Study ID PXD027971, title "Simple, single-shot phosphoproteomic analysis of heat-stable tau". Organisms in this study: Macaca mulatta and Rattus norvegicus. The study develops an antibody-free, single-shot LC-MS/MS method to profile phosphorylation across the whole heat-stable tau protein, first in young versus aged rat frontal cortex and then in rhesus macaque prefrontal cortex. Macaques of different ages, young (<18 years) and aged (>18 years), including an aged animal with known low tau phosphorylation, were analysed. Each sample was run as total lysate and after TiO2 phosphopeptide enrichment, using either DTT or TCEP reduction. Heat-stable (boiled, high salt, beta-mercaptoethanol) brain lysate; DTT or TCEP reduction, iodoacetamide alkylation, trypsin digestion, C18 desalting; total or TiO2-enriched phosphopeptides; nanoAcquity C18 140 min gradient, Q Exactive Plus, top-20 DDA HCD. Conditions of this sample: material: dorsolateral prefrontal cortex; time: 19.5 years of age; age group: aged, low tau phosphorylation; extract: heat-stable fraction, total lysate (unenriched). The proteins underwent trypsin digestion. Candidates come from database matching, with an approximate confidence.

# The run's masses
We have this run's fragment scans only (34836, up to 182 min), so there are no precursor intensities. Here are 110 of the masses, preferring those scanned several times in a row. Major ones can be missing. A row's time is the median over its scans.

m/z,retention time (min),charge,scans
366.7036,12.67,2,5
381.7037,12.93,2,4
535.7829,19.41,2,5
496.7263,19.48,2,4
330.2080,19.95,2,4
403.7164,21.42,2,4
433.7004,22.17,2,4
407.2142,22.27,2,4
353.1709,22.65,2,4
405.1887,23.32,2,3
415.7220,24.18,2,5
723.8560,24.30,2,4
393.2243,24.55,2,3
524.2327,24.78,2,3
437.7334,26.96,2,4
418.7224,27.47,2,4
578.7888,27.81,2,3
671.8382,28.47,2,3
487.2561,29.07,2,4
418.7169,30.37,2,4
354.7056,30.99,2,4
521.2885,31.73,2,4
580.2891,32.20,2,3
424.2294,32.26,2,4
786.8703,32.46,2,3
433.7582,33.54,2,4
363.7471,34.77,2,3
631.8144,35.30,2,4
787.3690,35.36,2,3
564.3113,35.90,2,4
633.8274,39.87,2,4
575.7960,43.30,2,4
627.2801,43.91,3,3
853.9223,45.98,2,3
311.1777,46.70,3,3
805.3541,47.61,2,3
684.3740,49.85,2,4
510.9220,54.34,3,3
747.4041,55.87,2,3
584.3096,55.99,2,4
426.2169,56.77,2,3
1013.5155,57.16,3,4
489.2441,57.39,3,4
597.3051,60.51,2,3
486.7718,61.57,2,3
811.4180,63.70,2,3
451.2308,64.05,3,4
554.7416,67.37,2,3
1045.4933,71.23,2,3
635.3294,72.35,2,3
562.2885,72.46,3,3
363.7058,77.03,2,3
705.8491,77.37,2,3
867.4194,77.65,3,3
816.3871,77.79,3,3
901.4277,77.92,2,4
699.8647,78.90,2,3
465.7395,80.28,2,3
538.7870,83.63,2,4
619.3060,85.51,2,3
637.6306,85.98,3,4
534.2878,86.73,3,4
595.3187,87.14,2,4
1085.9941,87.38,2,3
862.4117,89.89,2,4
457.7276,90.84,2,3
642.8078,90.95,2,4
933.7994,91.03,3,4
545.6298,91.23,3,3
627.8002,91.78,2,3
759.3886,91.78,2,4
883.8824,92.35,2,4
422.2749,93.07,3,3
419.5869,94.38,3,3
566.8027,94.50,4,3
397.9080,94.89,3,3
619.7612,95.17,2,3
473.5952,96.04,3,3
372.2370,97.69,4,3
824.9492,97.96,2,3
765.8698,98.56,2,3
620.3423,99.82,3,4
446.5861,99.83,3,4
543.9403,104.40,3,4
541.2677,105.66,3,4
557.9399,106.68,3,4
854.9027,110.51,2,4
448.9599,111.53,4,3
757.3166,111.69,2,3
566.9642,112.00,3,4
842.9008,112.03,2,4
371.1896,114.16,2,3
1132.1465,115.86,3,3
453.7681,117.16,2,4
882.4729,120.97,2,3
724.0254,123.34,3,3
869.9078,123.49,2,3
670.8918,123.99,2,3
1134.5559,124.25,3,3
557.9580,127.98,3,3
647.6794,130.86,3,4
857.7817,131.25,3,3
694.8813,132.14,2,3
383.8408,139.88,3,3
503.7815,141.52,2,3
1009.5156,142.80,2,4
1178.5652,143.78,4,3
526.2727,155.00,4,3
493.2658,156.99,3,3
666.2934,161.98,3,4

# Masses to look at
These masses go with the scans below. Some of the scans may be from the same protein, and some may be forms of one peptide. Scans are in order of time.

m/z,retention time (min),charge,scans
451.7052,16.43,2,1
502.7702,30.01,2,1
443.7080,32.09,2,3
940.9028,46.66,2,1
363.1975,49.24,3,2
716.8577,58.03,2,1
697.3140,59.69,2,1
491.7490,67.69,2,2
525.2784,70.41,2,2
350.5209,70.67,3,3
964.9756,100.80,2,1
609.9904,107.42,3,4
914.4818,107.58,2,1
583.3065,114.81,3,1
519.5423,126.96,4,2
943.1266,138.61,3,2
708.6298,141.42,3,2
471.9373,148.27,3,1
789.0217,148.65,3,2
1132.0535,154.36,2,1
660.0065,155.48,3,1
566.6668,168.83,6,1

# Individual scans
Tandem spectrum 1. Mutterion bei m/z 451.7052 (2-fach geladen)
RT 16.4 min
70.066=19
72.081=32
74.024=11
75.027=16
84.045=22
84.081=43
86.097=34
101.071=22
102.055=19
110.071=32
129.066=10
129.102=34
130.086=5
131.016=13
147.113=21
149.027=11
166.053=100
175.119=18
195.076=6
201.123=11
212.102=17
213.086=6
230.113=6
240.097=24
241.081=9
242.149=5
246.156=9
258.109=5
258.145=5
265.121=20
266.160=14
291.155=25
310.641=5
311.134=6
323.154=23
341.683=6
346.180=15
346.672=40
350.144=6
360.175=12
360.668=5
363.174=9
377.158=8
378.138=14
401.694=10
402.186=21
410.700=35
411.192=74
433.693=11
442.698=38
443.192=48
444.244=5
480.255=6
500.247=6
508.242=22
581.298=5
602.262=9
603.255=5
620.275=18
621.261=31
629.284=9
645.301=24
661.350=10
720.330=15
Fragment assignments:
166.053,y1+
443.192,prec-NH3++
84.081,immonium K-NH3
442.698,prec-H2O++
110.071,immonium H
72.081,immonium V
621.261,b5-NH3+
291.155,y5-CH4SO++
240.097,b2-H2O+
645.301,y5+
323.154,y5++
101.071,a1+
84.045,immonium E-H2O
508.242,y4+
265.121,y2+
102.055,immonium E
620.275,b5-H2O+
720.330,b6-NH3+
266.160,HK internal
378.138,b3-NH3+
360.175,b6-H2O++
201.123,y2-CH4SO+
241.081,b2-NH3+
377.158,b3-H2O+
480.255,HKDV internal
230.113,a2+
311.134,b5-NH3++
360.668,b6-NH3++
258.109,b2+
444.244,y4-CH4SO+
310.641,b5-H2O++
Putative IDs:
* QEHKDVM[Oxidation] | 95%
From: Glial fibrillary acidic protein (GFAP, I2CYJ9)

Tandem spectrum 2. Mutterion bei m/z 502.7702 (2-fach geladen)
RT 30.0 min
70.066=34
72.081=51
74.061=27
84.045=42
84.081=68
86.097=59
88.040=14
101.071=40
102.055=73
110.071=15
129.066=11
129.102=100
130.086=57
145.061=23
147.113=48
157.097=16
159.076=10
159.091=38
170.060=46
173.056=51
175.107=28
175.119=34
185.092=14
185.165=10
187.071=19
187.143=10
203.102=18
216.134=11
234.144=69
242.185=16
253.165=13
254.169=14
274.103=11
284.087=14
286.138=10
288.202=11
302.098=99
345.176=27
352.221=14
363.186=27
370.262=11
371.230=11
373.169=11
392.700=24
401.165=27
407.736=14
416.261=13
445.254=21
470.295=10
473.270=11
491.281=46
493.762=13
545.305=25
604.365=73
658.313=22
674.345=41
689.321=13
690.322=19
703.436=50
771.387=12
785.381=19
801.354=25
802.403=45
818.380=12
Fragment assignments:
129.102,y1-H2O+
302.098,b3+
102.055,immonium E
604.365,y5+
234.144,y2+
84.081,immonium K-NH3
86.097,immonium L/I
130.086,y1-NH3+
173.056,b2+
72.081,immonium V
703.436,y6+
147.113,y1+
491.281,y4+
84.045,immonium E-H2O
363.186,y3+
345.176,y3-H2O+
401.165,b4+
145.061,a2+
445.254,y8++
187.071,GE internal
242.185,IK internal
88.040,a1+
352.221,y6++
284.087,b3-H2O+
407.736,y7-H2O++
493.762,prec-H2O++
771.387,b7+
373.169,a4+
274.103,a3+
216.134,y2-H2O+
371.230,IKE internal
473.270,y4-H2O+
286.138,GEV internal
470.295,EVIK internal
159.076,GE-CO internal
Putative IDs:
* DGEVIKESK | 90%
From: Glial fibrillary acidic protein (GFAP, I2CYJ9)

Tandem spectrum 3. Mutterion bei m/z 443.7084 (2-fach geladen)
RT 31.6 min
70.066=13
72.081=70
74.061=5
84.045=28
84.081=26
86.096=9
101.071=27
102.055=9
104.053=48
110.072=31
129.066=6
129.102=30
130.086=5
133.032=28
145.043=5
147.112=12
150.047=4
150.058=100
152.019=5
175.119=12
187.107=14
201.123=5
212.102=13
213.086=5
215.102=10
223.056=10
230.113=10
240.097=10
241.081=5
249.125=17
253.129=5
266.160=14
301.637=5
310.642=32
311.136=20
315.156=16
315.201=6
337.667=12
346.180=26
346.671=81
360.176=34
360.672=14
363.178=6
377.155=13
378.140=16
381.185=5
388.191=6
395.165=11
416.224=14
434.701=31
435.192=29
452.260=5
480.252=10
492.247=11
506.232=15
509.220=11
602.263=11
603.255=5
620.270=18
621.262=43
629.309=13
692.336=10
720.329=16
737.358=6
Against scan 1, the neutral mass is about 15.99 Da lighter. Moved by the same mass, divided by the ion's charge: scan 1's y1+ to 150.058, y2+ to 249.125, y4+ to 492.247, y5+ to 629.309, y5++ to 315.156.
Fragment assignments:
150.058,y1+
72.081,immonium V
104.053,immonium M
621.262,b5-NH3+
360.176,b6-H2O++
310.642,b5-H2O++
434.701,prec-H2O++
110.072,immonium H
435.192,prec-NH3++
84.045,immonium E-H2O
101.071,a1+
84.081,immonium K-NH3
311.136,b5-NH3++
620.270,b5-H2O+
249.125,y2+
315.156,y5++
378.140,b3-NH3+
720.329,b6-NH3+
506.232,b4-NH3+
187.107,DV-CO internal
360.672,b6-NH3++
266.160,HK internal
629.309,y5+
377.155,b3-H2O+
492.247,y4+
395.165,b3+
480.252,HKDV internal
230.113,a2+
240.097,b2-H2O+
215.102,DV internal
102.055,immonium E
737.358,b6+
381.185,HKD internal
253.129,b4-H2O++
241.081,b2-NH3+
Putative IDs:
* QEHKDVM | 98%
From: Glial fibrillary acidic protein (GFAP, I2CYJ9)

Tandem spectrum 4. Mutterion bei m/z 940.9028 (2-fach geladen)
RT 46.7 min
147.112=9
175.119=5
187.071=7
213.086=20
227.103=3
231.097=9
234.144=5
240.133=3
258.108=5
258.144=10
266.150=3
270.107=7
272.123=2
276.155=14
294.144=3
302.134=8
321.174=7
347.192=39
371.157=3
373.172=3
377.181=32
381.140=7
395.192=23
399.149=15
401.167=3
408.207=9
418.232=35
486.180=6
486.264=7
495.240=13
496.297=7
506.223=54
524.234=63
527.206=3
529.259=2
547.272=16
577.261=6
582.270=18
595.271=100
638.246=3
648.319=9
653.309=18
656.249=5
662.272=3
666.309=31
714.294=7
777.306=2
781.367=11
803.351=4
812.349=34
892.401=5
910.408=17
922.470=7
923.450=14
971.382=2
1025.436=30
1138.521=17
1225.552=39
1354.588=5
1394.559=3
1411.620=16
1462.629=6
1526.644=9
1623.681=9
Fragment assignments:
1225.552,y12+
812.349,y16++
1025.436,y10+
582.270,y6+
653.309,y7+
910.408,y9+
1138.521,y11+
1411.620,y14+
399.149,GEPD internal
495.240,y5+
781.367,y8+
1623.681,y16+
147.112,y1+
1526.644,y15+
408.207,y4+
321.174,y3+
270.107,PDG internal
486.180,PDGES internal
1354.588,y13+
892.401,y9-H2O+
258.108,b3+
656.249,b7+
234.144,y2+
803.351,y16-H2O++
638.246,b7-H2O+
527.206,b6+
971.382,b10+
Putative IDs:
* AGEPDGESLDEQASSSSSK | 99%
From: CDC42 effector protein 4 (CDC42EP4, F7F354)

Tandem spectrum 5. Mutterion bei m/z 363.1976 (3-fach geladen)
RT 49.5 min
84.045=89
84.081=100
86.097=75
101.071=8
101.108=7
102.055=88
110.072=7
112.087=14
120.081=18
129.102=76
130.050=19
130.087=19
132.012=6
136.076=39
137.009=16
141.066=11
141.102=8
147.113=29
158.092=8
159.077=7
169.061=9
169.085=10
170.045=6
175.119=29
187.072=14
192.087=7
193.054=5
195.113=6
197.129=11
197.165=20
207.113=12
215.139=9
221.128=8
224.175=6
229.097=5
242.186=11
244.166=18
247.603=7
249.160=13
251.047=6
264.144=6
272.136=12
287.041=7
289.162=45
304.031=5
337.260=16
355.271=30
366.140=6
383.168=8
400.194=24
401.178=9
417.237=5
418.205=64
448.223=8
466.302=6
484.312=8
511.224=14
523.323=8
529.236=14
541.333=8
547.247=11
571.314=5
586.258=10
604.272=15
Fragment assignments:
84.081,immonium K-NH3
84.045,immonium E-H2O
102.055,immonium E
86.097,immonium L/I
418.205,y3+
289.162,y2+
355.271,b3+
175.119,y1+
400.194,y3-H2O+
337.260,b3-H2O+
604.272,y5+
112.087,immonium R-NH3
529.236,y4-H2O+
272.136,y2-NH3+
242.186,b2+
547.247,y4+
586.258,y5-H2O+
401.178,y3-NH3+
523.323,b5-H2O+
541.333,b5+
158.092,y1-NH3+
484.312,b4+
101.108,a1+
224.175,b2-H2O+
466.302,b4-H2O+
Putative IDs:
* KLLEGEENR | 99%
From: Glial fibrillary acidic protein (GFAP, I2CYJ9)

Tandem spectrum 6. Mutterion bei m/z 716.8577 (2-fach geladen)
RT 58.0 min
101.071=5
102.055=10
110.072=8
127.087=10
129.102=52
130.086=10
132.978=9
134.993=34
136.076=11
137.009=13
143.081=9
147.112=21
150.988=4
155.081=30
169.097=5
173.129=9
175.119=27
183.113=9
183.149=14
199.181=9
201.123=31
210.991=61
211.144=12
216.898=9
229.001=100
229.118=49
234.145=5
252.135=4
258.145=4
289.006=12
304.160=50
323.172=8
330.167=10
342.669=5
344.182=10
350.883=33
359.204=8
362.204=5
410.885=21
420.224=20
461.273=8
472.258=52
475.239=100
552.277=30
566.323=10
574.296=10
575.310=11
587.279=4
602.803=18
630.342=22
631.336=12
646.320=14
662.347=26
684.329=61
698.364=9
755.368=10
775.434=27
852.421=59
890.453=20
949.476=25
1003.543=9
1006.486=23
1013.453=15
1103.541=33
Fragment assignments:
475.239,y9++
684.329,y6+
852.421,y8+
304.160,y2+
229.118,b2+
1103.541,y11+
201.123,a2+
552.277,y11++
175.119,y1+
949.476,y9+
1006.486,y10+
420.224,PGPPA internal
602.803,y12++
755.368,y7+
102.055,immonium E
330.167,b3+
323.172,GPPA internal
252.135,PGP internal
587.279,y5+
Putative IDs:
* VETPGPPAPPADER | 99%
From: Src homology 2 domain containing F (SHF, A0A5F8ATP9)

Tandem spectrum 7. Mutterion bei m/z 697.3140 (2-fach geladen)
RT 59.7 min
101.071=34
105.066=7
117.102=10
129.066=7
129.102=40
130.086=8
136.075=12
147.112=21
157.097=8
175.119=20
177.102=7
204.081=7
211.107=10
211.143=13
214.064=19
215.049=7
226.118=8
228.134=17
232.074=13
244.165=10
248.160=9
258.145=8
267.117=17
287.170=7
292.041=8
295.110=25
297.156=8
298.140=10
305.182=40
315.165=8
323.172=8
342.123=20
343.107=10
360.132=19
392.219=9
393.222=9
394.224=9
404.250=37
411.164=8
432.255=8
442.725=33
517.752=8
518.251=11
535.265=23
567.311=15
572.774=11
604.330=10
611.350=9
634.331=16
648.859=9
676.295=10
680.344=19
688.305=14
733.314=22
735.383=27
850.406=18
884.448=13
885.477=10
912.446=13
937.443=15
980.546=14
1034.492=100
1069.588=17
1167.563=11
Fragment assignments:
1034.492,y10+
101.071,a1+
735.383,y7+
535.265,y5+
342.123,b3-H2O+
175.119,y1+
360.132,b3+
214.064,b2-H2O+
850.406,y8+
634.331,y6+
937.443,y9+
688.305,prec-H2O++
232.074,b2+
572.774,y11-H2O++
343.107,b3-NH3+
258.145,ASV internal
517.752,y10++
432.255,y4+
215.049,b2-NH3+
204.081,a2+
Putative IDs:
* QCQPSDTVCASVR | 99%
From: Lymphocyte antigen 6H (LY6H, A0A1D5RE30)

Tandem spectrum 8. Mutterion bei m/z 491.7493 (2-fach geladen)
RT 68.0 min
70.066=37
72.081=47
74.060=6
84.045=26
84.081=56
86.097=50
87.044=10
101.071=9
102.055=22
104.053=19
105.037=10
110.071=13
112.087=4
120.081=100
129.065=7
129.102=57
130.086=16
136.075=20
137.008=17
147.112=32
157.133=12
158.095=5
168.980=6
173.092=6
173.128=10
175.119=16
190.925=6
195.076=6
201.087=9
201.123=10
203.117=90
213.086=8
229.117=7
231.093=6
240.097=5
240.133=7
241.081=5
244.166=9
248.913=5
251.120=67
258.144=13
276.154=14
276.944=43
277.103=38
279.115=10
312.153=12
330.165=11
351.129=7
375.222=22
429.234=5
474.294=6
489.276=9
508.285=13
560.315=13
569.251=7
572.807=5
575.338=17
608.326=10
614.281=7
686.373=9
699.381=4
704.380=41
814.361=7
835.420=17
Fragment assignments:
120.081,immonium F
251.120,a2+
129.102,y1-H2O+
84.081,immonium K-NH3
72.081,immonium V
704.380,y6+
147.112,y1+
84.045,immonium E-H2O
102.055,immonium E
375.222,y3+
104.053,immonium M
835.420,y7+
575.338,y5+
130.086,y1-NH3+
276.154,y2+
258.144,y2-H2O+
312.153,ETV-H2O internal
330.165,ETV internal
279.115,b2+
686.373,y6-H2O+
474.294,y4+
74.060,immonium T
429.234,ETVV internal
Putative IDs:
* FMETVVEK | 99%
From: Clusterin (CLU, A0A5F7ZJ02)

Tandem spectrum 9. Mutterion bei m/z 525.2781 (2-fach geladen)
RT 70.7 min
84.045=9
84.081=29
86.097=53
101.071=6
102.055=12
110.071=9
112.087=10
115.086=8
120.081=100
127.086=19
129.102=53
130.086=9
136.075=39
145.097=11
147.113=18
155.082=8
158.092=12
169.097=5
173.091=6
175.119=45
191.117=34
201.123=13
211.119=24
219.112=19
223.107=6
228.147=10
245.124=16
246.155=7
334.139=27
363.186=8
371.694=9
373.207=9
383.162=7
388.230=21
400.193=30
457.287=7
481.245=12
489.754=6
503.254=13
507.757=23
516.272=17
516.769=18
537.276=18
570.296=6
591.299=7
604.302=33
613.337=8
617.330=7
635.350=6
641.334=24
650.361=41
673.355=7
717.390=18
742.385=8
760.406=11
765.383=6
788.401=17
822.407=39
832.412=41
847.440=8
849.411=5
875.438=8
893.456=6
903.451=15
Fragment assignments:
120.081,immonium F
86.097,immonium L/I
175.119,y1+
650.361,y6+
822.407,y8+
400.193,b4+
641.334,b7+
211.119,b2-NH3+
516.769,prec-NH3++
537.276,y5+
516.272,prec-H2O++
788.401,b8+
245.124,y2-NH3+
158.092,y1-NH3+
481.245,y9-NH3++
760.406,a8+
112.087,immonium R-NH3
228.147,b2+
613.337,a7+
847.440,a9+
875.438,b9+
383.162,b4-NH3+
489.754,y9++
765.383,y7+
570.296,b6+
Putative IDs:
* ARGDLGAFSR | 99%
From: Peptidyl-prolyl cis-trans isomerase (PIN1, I2CYP4)
Probable co-eluting peptide: FADLTDAAAR [z=2] - b2+ 219.112, y2+ 246.155, b3+ 334.139, y4+ 388.230, y5+ 503.254, y6+ 604.302, y7+ 717.390, y8+ 832.412, y9+ 903.451

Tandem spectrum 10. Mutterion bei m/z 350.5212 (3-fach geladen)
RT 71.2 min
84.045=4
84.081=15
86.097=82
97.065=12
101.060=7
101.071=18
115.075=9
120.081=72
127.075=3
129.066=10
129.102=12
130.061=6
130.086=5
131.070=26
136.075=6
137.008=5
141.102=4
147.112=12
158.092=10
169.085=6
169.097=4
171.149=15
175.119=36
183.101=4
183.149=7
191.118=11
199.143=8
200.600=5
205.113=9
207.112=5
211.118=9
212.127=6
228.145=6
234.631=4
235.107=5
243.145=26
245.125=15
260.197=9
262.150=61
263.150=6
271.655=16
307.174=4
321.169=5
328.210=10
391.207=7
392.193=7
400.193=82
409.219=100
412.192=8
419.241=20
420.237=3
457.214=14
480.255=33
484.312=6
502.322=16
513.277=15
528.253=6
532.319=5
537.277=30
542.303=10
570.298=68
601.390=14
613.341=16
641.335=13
Same neutral mass as scan 9, in a different charge state. Shared peaks include scan 9's b2+, b4+, b6+, b7+, y1+ and y5+.
Fragment assignments:
409.219,y3+
86.097,immonium L/I
400.193,b4+
120.081,immonium F
570.298,b6+
262.150,y2+
175.119,y1+
480.255,y4+
537.277,y5+
101.071,GA-CO internal
613.341,a7+
245.125,y2-NH3+
513.277,b5+
641.335,b7+
158.092,y1-NH3+
129.066,GA internal
542.303,a6+
211.118,b2-NH3+
205.113,y3++
392.193,y3-NH3+
391.207,y3-H2O+
228.145,b2+
200.600,b4++
321.169,b7++
207.112,FS-CO internal
235.107,FS internal
Putative IDs:
* ARGDLGAFSR | 99%
From: Peptidyl-prolyl cis-trans isomerase (PIN1, I2CYP4)

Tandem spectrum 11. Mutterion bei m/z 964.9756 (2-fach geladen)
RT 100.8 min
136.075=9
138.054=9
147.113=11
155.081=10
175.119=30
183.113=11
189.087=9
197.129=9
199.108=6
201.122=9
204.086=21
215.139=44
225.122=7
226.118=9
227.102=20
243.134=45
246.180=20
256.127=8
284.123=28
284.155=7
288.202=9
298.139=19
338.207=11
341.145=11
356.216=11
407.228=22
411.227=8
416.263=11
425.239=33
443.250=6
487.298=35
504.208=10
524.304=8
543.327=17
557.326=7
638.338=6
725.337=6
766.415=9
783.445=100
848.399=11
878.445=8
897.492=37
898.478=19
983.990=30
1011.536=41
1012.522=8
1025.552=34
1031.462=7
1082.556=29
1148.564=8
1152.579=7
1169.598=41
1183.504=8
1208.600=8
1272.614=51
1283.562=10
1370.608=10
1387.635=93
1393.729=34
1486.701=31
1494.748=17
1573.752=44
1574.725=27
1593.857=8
Fragment assignments:
783.445,y7+
1387.635,y13+
1272.614,y12+
243.134,b2+
1573.752,y15+
215.139,a2+
1169.598,y11+
1011.536,y9+
897.492,y8+
487.298,y4+
425.239,b4-H2O+
1486.701,y14+
175.119,y1+
1082.556,y10+
183.113,LS-H2O internal
416.263,y3+
338.207,b3-H2O+
356.216,b3+
1370.608,y13-NH3+
201.122,LS internal
288.202,y2+
766.415,y7-NH3+
524.304,b5-H2O+
225.122,b2-H2O+
1152.579,y11-NH3+
443.250,b4+
Putative IDs:
* EILSVDCSANNPAQAQLR | 99%
From: Clusterin (CLU, A0A5F7ZJ02)

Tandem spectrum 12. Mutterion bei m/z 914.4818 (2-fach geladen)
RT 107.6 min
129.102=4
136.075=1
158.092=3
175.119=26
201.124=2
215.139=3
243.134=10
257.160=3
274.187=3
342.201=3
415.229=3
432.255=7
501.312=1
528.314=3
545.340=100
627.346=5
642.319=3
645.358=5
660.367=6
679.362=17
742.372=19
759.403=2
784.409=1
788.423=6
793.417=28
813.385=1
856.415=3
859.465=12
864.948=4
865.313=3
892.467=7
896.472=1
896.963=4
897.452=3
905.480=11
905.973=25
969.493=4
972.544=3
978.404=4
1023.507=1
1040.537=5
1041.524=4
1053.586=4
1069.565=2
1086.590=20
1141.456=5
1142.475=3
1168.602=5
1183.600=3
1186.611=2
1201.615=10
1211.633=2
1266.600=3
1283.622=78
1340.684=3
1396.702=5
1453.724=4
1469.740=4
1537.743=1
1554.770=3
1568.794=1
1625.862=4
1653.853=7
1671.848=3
Fragment assignments:
545.340,y5+
1283.622,b11+
793.417,y14++
175.119,y1+
905.973,prec-NH3++
1086.590,y10+
742.372,b6+
679.362,y12++
859.465,y8+
905.480,prec-H2O++
243.134,b2+
1201.615,y11+
1653.853,b15+
432.255,y4+
788.423,y7+
660.367,y6+
1040.537,b9+
1168.602,b10+
627.346,b5+
1396.702,b12+
969.493,b8+
1453.724,b13+
1469.740,y13-NH3+
856.415,b7+
257.160,y2-NH3+
215.139,a2+
1340.684,y12-NH3+
1554.770,b14+
972.544,y9+
1183.600,y11-H2O+
642.319,b11++
342.201,b3+
415.229,y4-NH3+
1266.600,b11-NH3+
528.314,y5-NH3+
274.187,y2+
158.092,y1-NH3+
1069.565,y10-NH3+
201.124,TV internal
1537.743,b14-NH3+
1568.794,y14-NH3+
1023.507,b9-NH3+
784.409,y14-H2O++
Putative IDs:
* LEVERDNLAQDLGTVR | 99%
From: Glial fibrillary acidic protein (GFAP, I2CYJ9)

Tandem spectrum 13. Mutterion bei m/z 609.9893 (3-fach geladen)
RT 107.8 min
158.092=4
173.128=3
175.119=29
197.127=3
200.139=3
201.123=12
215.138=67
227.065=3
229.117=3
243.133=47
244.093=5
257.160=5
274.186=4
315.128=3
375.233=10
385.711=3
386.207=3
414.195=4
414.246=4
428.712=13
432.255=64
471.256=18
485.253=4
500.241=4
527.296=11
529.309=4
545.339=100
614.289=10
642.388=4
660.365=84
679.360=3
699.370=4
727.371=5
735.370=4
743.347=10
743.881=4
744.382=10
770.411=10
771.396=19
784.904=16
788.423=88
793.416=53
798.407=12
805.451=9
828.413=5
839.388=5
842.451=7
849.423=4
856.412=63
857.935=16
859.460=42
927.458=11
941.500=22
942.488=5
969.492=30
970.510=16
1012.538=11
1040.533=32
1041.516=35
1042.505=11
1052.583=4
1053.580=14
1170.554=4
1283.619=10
Same neutral mass as scan 12, at another charge and at about the same time. The peaks in common include that scan's y2+, y4+, y5+, y6+, y7+, y8+, y12++ and y14++.
Fragment assignments:
545.339,y5+
788.423,y7+
660.365,y6+
215.138,a2+
432.255,y4+
856.412,b7+
793.416,y14++
243.133,b2+
859.460,y8+
1040.533,b9+
969.492,b8+
175.119,y1+
941.500,a8+
771.396,y7-NH3+
857.935,y15++
784.904,y14-NH3++
428.712,b7++
201.123,TV internal
1012.538,a9+
770.411,y7-H2O+
1283.619,b11+
375.233,y3+
727.371,b13++
257.160,y2-NH3+
244.093,QD internal
828.413,a7+
839.388,b7-NH3+
274.186,y2+
414.246,y4-H2O+
743.881,y13++
735.370,y13-NH3++
414.195,DNLA internal
158.092,y1-NH3+
485.253,b8++
500.241,VERD internal
849.423,y15-NH3++
679.360,y12++
385.711,y7-H2O++
386.207,y7-NH3++
173.128,TV-CO internal
229.117,EV internal
315.128,AQD internal
Putative IDs:
* LEVERDNLAQDLGTVR | 99%
From: Glial fibrillary acidic protein (GFAP, I2CYJ9)

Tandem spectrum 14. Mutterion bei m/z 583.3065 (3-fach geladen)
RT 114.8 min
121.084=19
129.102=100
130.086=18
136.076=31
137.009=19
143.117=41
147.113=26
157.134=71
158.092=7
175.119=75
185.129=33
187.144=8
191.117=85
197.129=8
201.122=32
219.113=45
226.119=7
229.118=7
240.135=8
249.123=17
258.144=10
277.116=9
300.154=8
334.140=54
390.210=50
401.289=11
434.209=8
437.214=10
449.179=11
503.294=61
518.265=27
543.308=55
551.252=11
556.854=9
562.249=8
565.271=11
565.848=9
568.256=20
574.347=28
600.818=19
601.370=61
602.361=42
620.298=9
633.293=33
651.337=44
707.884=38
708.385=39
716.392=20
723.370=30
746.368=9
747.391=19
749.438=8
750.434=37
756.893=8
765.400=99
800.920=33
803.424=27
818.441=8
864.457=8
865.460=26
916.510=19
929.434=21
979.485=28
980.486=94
Fragment assignments:
765.400,y14++
191.117,a2+
175.119,y1+
601.370,y5+
543.308,y10++
334.140,b3+
219.113,b2+
651.337,y12++
708.385,y13++ M+1
707.884,y13++
800.920,y15++
716.392,y6+
600.818,y11++
565.271,b11-H2O++
401.289,y3+
756.893,y14-NH3++
300.154,ADL internal
158.092,y1-NH3+
Putative IDs:
* FADLTDAAARN[Deamidated]AELLR | 98%
From: Glial fibrillary acidic protein (GFAP, I2CYJ9)

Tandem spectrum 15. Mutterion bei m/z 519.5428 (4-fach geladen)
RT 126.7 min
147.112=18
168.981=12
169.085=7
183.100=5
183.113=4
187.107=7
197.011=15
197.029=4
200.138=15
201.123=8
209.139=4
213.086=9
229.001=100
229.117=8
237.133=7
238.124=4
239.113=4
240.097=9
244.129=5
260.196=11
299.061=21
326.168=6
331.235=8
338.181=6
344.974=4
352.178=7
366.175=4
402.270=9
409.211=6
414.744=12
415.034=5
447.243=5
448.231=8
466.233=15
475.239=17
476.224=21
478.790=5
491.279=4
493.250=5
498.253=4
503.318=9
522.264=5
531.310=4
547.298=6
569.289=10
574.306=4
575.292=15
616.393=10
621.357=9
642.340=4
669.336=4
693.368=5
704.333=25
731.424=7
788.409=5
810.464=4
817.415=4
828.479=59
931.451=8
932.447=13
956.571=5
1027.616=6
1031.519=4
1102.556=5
Fragment assignments:
828.479,y8+
704.333,b6-NH3+
476.224,b4-NH3+
147.112,y1+
475.239,b8++
466.233,b8-H2O++
575.292,b5-NH3+
200.138,AK internal
932.447,b8-NH3+
414.744,y8++
260.196,y2+
569.289,PDLTAA internal
402.270,y4+
240.097,b2-NH3+
213.086,PD internal
503.318,y5+
621.357,y12++
331.235,y3+
229.117,VE internal
201.123,VE-CO internal
731.424,y7+
237.133,VH internal
352.178,b6-H2O++
326.168,PDL internal
338.181,b3-H2O+
1027.616,y10+
409.211,b7-NH3++
1102.556,b10-NH3+
478.790,y9++
493.250,b4+
956.571,y9+
244.129,TAA internal
574.306,b5-H2O+
239.113,b2-H2O+
1031.519,b9-NH3+
366.175,HVE internal
810.464,y8-H2O+
817.415,b7-NH3+
498.253,PDLTA internal
238.124,b4-H2O++
209.139,VH-CO internal
Putative IDs:
* QQVHVELDVAKPDLTAALK | 99%
From: Glial fibrillary acidic protein (GFAP, I2CYJ9)

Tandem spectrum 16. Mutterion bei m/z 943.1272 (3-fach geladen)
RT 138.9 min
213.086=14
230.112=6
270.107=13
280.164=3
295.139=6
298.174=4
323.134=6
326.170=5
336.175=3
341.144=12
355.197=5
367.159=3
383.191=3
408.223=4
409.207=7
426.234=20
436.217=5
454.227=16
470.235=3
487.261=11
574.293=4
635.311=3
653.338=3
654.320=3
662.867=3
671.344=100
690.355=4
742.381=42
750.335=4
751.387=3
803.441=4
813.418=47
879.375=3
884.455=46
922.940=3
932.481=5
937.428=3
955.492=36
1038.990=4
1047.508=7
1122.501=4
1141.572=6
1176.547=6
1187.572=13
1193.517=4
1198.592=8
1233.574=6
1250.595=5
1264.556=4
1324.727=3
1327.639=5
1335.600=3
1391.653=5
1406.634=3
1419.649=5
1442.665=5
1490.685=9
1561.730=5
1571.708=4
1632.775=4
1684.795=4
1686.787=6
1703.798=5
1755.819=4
Fragment assignments:
671.344,y7+
813.418,y9+
884.455,y10+
742.381,y8+
955.492,y11+
426.234,a5+
454.227,b5+
213.086,PD internal
270.107,GPD internal
1187.572,y24++
341.144,b4+
487.261,y5+
1198.592,y13+
1686.787,b17+
323.134,b4-H2O+
1141.572,y12+
1327.639,y14+
326.170,PDL internal
436.217,b5-H2O+
1442.665,y15+
1571.708,y16+
1684.795,y17+
1038.990,y21++
298.174,LPS internal
1755.819,y18+
574.293,y6+
470.235,y5-NH3+
383.191,GPDL internal
280.164,LPS-H2O internal
654.320,y7-NH3+
336.175,y7++
635.311,PSHALE internal
653.338,y7-H2O+
Putative IDs:
* AGPDLPSLPSHALEDEGWAAAAPSPGSAR | 99%
From: CDC42 effector protein 4 (CDC42EP4, F7F354)

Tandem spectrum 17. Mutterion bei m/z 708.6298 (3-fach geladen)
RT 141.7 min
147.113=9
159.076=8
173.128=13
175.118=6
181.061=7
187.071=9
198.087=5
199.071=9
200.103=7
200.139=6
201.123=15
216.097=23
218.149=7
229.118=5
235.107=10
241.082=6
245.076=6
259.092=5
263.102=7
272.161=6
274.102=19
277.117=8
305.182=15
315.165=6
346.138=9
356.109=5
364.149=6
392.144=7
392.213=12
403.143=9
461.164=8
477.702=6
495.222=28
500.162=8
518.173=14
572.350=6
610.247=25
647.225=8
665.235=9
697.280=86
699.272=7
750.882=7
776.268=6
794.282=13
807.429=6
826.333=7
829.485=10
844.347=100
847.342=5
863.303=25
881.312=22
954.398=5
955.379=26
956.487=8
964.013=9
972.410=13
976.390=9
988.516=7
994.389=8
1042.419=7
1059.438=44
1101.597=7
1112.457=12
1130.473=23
Fragment assignments:
844.347,y8+
697.280,y7+
1059.438,y10+
495.222,y5+
955.379,y9-NH3+
610.247,y6+
863.303,b8-H2O+
216.097,SQ internal
1130.473,y11+
881.312,b8+
274.102,b3+
305.182,y3+
201.123,y2-NH3+
518.173,b5+
794.282,b7+
972.410,y9+
392.213,y4+
1112.457,y11-H2O+
235.107,FS internal
665.235,b6+
147.113,y1+
976.390,b9-H2O+
346.138,FES-H2O internal
187.071,GE internal
403.143,b4+
500.162,b5-H2O+
647.225,b6-H2O+
159.076,AS internal
277.117,FE internal
994.389,b9+
1042.419,y10-NH3+
826.333,y8-H2O+
263.102,DF internal
218.149,y2+
392.144,EDF internal
364.149,FES internal
200.139,y2-H2O+
241.082,EE-H2O internal
776.268,b7-H2O+
245.076,ED internal
272.161,SLA internal
477.702,y9-H2O++
198.087,SQ-H2O internal
259.092,EE internal
954.398,y9-H2O+
Putative IDs:
* SGEEDFESLASQFSDCSSAK | 99%
From: Peptidyl-prolyl cis-trans isomerase (PIN1, I2CYP4)

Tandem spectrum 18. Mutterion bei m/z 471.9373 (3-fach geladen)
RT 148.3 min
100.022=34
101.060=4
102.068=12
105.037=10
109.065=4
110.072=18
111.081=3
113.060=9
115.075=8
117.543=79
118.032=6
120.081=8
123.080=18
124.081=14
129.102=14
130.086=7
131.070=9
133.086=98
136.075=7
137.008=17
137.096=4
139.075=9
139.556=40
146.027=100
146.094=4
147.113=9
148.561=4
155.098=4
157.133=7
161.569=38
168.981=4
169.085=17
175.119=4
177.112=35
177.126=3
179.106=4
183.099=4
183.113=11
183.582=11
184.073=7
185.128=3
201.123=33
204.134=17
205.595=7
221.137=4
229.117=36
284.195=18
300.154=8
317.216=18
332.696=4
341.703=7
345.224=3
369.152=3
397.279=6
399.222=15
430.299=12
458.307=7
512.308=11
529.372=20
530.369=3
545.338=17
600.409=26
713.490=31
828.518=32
Fragment assignments:
317.216,y3+
284.195,b3+
204.134,y2+
545.338,y5+
129.102,y1-H2O+
430.299,y4+
147.113,y1+
130.086,y1-NH3+
397.279,b4+
Putative IDs:
* LLGLNELDDLLGK picked at isotope +1 | 70%
* LLGLN[Deamidated]ELDDLLGK | 20%
The 1 Da shift has two readings: isotope or deamidation.
From: Plakophilin 4 (PKP4, F6PTU9)

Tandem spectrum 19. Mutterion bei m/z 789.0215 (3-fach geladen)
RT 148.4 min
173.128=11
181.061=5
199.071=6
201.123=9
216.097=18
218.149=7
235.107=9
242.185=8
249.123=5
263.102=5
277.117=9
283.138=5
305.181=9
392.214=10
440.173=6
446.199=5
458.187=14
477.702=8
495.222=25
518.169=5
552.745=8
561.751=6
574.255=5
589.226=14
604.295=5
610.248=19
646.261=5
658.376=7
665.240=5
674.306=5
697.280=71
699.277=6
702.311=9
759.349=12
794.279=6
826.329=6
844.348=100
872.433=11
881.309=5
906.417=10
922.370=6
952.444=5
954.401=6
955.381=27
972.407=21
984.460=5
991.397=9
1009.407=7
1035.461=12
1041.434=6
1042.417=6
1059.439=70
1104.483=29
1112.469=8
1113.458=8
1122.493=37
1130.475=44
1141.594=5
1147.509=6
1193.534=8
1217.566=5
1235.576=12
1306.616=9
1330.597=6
Compared with scan 17, the neutral mass is about 241.18 Da heavier. The peaks in common include that scan's y4+, y5+, y6+, y7+, y8+, y9+, y10+ and y11+. Shifted by that mass: that scan's b5+ to 759.349 (b7+ here), b6+ to 906.417 (b8+ here), b7+ to 1035.461 (b9+ here), b8+ to 1122.493 (b10+ here), b9+ to 1235.576 (b11+ here).
Fragment assignments:
844.348,y8+
697.280,y7+
1059.439,y10+
1130.475,y11+
1122.493,b10+
1104.483,b10-H2O+
955.381,y9-NH3+
495.222,y5+
972.407,y9+
610.248,y6+
216.097,SQ internal
759.349,b7+
1235.576,b11+
1035.461,b9+
906.417,b8+
392.214,y4+
277.117,FE internal
201.123,y2-NH3+
235.107,FS internal
305.181,y3+
1306.616,b12+
1113.458,y11-NH3+
242.185,b2+
552.745,b10-H2O++
477.702,y9-H2O++
1112.469,y11-H2O+
218.149,y2+
1330.597,y13+
561.751,b10++
954.401,y9-H2O+
1042.417,y10-NH3+
1041.434,y10-H2O+
1217.566,b11-H2O+
249.123,FE-CO internal
263.102,DF internal
Putative IDs:
* IKSGEEDFESLASQFSDCSSAK | 99%
From: Peptidyl-prolyl cis-trans isomerase (PIN1, I2CYP4)

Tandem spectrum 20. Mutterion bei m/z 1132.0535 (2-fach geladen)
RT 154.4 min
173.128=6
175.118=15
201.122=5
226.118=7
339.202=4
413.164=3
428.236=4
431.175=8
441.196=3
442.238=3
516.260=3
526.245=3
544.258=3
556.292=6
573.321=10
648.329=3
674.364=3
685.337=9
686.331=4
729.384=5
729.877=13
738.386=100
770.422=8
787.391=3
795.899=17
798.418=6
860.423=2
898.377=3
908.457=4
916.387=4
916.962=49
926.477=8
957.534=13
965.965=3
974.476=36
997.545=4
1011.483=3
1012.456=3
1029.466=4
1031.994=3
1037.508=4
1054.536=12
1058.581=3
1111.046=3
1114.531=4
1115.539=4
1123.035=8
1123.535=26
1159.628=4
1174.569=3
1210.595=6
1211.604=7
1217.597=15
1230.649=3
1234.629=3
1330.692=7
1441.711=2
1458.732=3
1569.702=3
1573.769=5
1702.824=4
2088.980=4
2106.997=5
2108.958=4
Fragment assignments:
738.386,y11++
916.962,y14++
974.476,y15++
1123.535,prec-NH3++
795.899,y12++
1217.597,y9-NH3+
175.118,y1+
729.877,y11-NH3++
1054.536,y8-NH3+
573.321,y4+
685.337,y5-NH3+
1123.035,prec-H2O++
926.477,y7-NH3+
431.175,b4+
1330.692,y10-NH3+
798.418,y6-NH3+
173.128,a2+
556.292,y4-NH3+
201.122,b2+
729.384,y11-H2O++
1573.769,y12-NH3+
908.457,y14-NH3++
1702.824,y13-NH3+
2088.980,b17+
1029.466,b9+
916.387,b8+
428.236,y3-NH3+
1458.732,y11-NH3+
1031.994,y16++
965.965,y15-NH3++
674.364,y10++
787.391,y12-NH3++
413.164,b4-H2O+
1234.629,y9+
526.245,b5-H2O+
898.377,b8-H2O+
544.258,b5+
860.423,y13++
Putative IDs:
* SIDDLEDQLYQQLEQNRR | 99%
From: Tropomyosin 1 (TPM1, F7GV63)

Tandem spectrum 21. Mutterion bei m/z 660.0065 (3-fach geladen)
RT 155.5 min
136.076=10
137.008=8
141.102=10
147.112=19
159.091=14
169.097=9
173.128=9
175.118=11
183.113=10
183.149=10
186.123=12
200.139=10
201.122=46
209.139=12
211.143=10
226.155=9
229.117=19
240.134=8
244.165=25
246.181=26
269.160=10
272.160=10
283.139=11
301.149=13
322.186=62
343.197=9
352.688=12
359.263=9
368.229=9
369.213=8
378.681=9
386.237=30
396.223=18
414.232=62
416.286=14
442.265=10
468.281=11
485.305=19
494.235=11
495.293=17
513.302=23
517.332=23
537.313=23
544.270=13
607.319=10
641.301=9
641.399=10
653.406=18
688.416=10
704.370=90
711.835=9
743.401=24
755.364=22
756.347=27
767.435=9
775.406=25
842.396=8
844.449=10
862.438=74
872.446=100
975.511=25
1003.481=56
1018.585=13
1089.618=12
Fragment assignments:
872.446,b8+
704.370,y6+
862.438,y8+
322.186,y2+
1003.481,b9+
775.406,y7+
743.401,b7+
352.688,y6++
175.118,y1+
494.235,y4+
607.319,y5+
844.449,a8+
272.160,ISA internal
369.213,ISAP internal
Putative IDs:
* SRVDLTAEMISAPLGDFR | 99%
From: CDC42 effector protein 4 (CDC42EP4, F7F354)

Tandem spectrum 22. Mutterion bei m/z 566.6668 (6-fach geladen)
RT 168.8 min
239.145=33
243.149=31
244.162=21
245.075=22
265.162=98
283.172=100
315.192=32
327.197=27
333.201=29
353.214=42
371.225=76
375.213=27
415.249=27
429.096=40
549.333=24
Fragment assignments: none
Putative IDs: unknown

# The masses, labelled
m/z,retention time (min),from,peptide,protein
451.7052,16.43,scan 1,QEHKDVM[Oxidation],GFAP
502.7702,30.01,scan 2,DGEVIKESK,GFAP
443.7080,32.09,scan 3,QEHKDVM,GFAP
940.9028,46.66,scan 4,AGEPDGESLDEQASSSSSK,CDC42EP4
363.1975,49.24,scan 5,KLLEGEENR,GFAP
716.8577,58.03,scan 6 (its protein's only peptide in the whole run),VETPGPPAPPADER,SHF (rests on one peptide)
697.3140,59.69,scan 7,QCQPSDTVCASVR,LY6H
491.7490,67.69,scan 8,FMETVVEK,CLU
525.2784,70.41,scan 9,ARGDLGAFSR,PIN1
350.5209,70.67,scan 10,ARGDLGAFSR,PIN1
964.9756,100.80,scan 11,EILSVDCSANNPAQAQLR,CLU
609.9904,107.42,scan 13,LEVERDNLAQDLGTVR,GFAP
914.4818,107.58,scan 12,LEVERDNLAQDLGTVR,GFAP
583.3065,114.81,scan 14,FADLTDAAARN[Deamidated]AELLR,GFAP
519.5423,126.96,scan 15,QQVHVELDVAKPDLTAALK,GFAP
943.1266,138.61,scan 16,AGPDLPSLPSHALEDEGWAAAAPSPGSAR,CDC42EP4
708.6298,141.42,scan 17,SGEEDFESLASQFSDCSSAK,PIN1
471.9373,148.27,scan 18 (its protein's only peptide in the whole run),LLGLNELDDLLGK picked at isotope +1 (uncertain),PKP4 (rests on one peptide)
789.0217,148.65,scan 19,IKSGEEDFESLASQFSDCSSAK,PIN1
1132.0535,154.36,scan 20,SIDDLEDQLYQQLEQNRR,TPM1
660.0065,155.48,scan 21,SRVDLTAEMISAPLGDFR,CDC42EP4
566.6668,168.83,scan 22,unassigned,-

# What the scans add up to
- Scans 1, 2, 3, 5, 12, 13, 14 and 15: 6 peptides of Glial fibrillary acidic protein (GFAP, I2CYJ9). These scans cover residues 137-152, 218-236, 261-276, 368-376 and 417-432 of its 432 residues.
- Scans 4, 16 and 21: 3 peptides of CDC42 effector protein 4 (CDC42EP4, F7F354). These scans cover residues 18-35, 57-75 and 269-297 of its 356 residues.
- Scans 8 and 11: 2 peptides of Clusterin (CLU, A0A5F7ZJ02). These scans cover residues 347-364 and 470-477 of its 489 residues.
- Scans 9, 10, 17 and 19: 3 peptides of Peptidyl-prolyl cis-trans isomerase (PIN1, I2CYP4). These scans cover residues 96-127 of its 163 residues.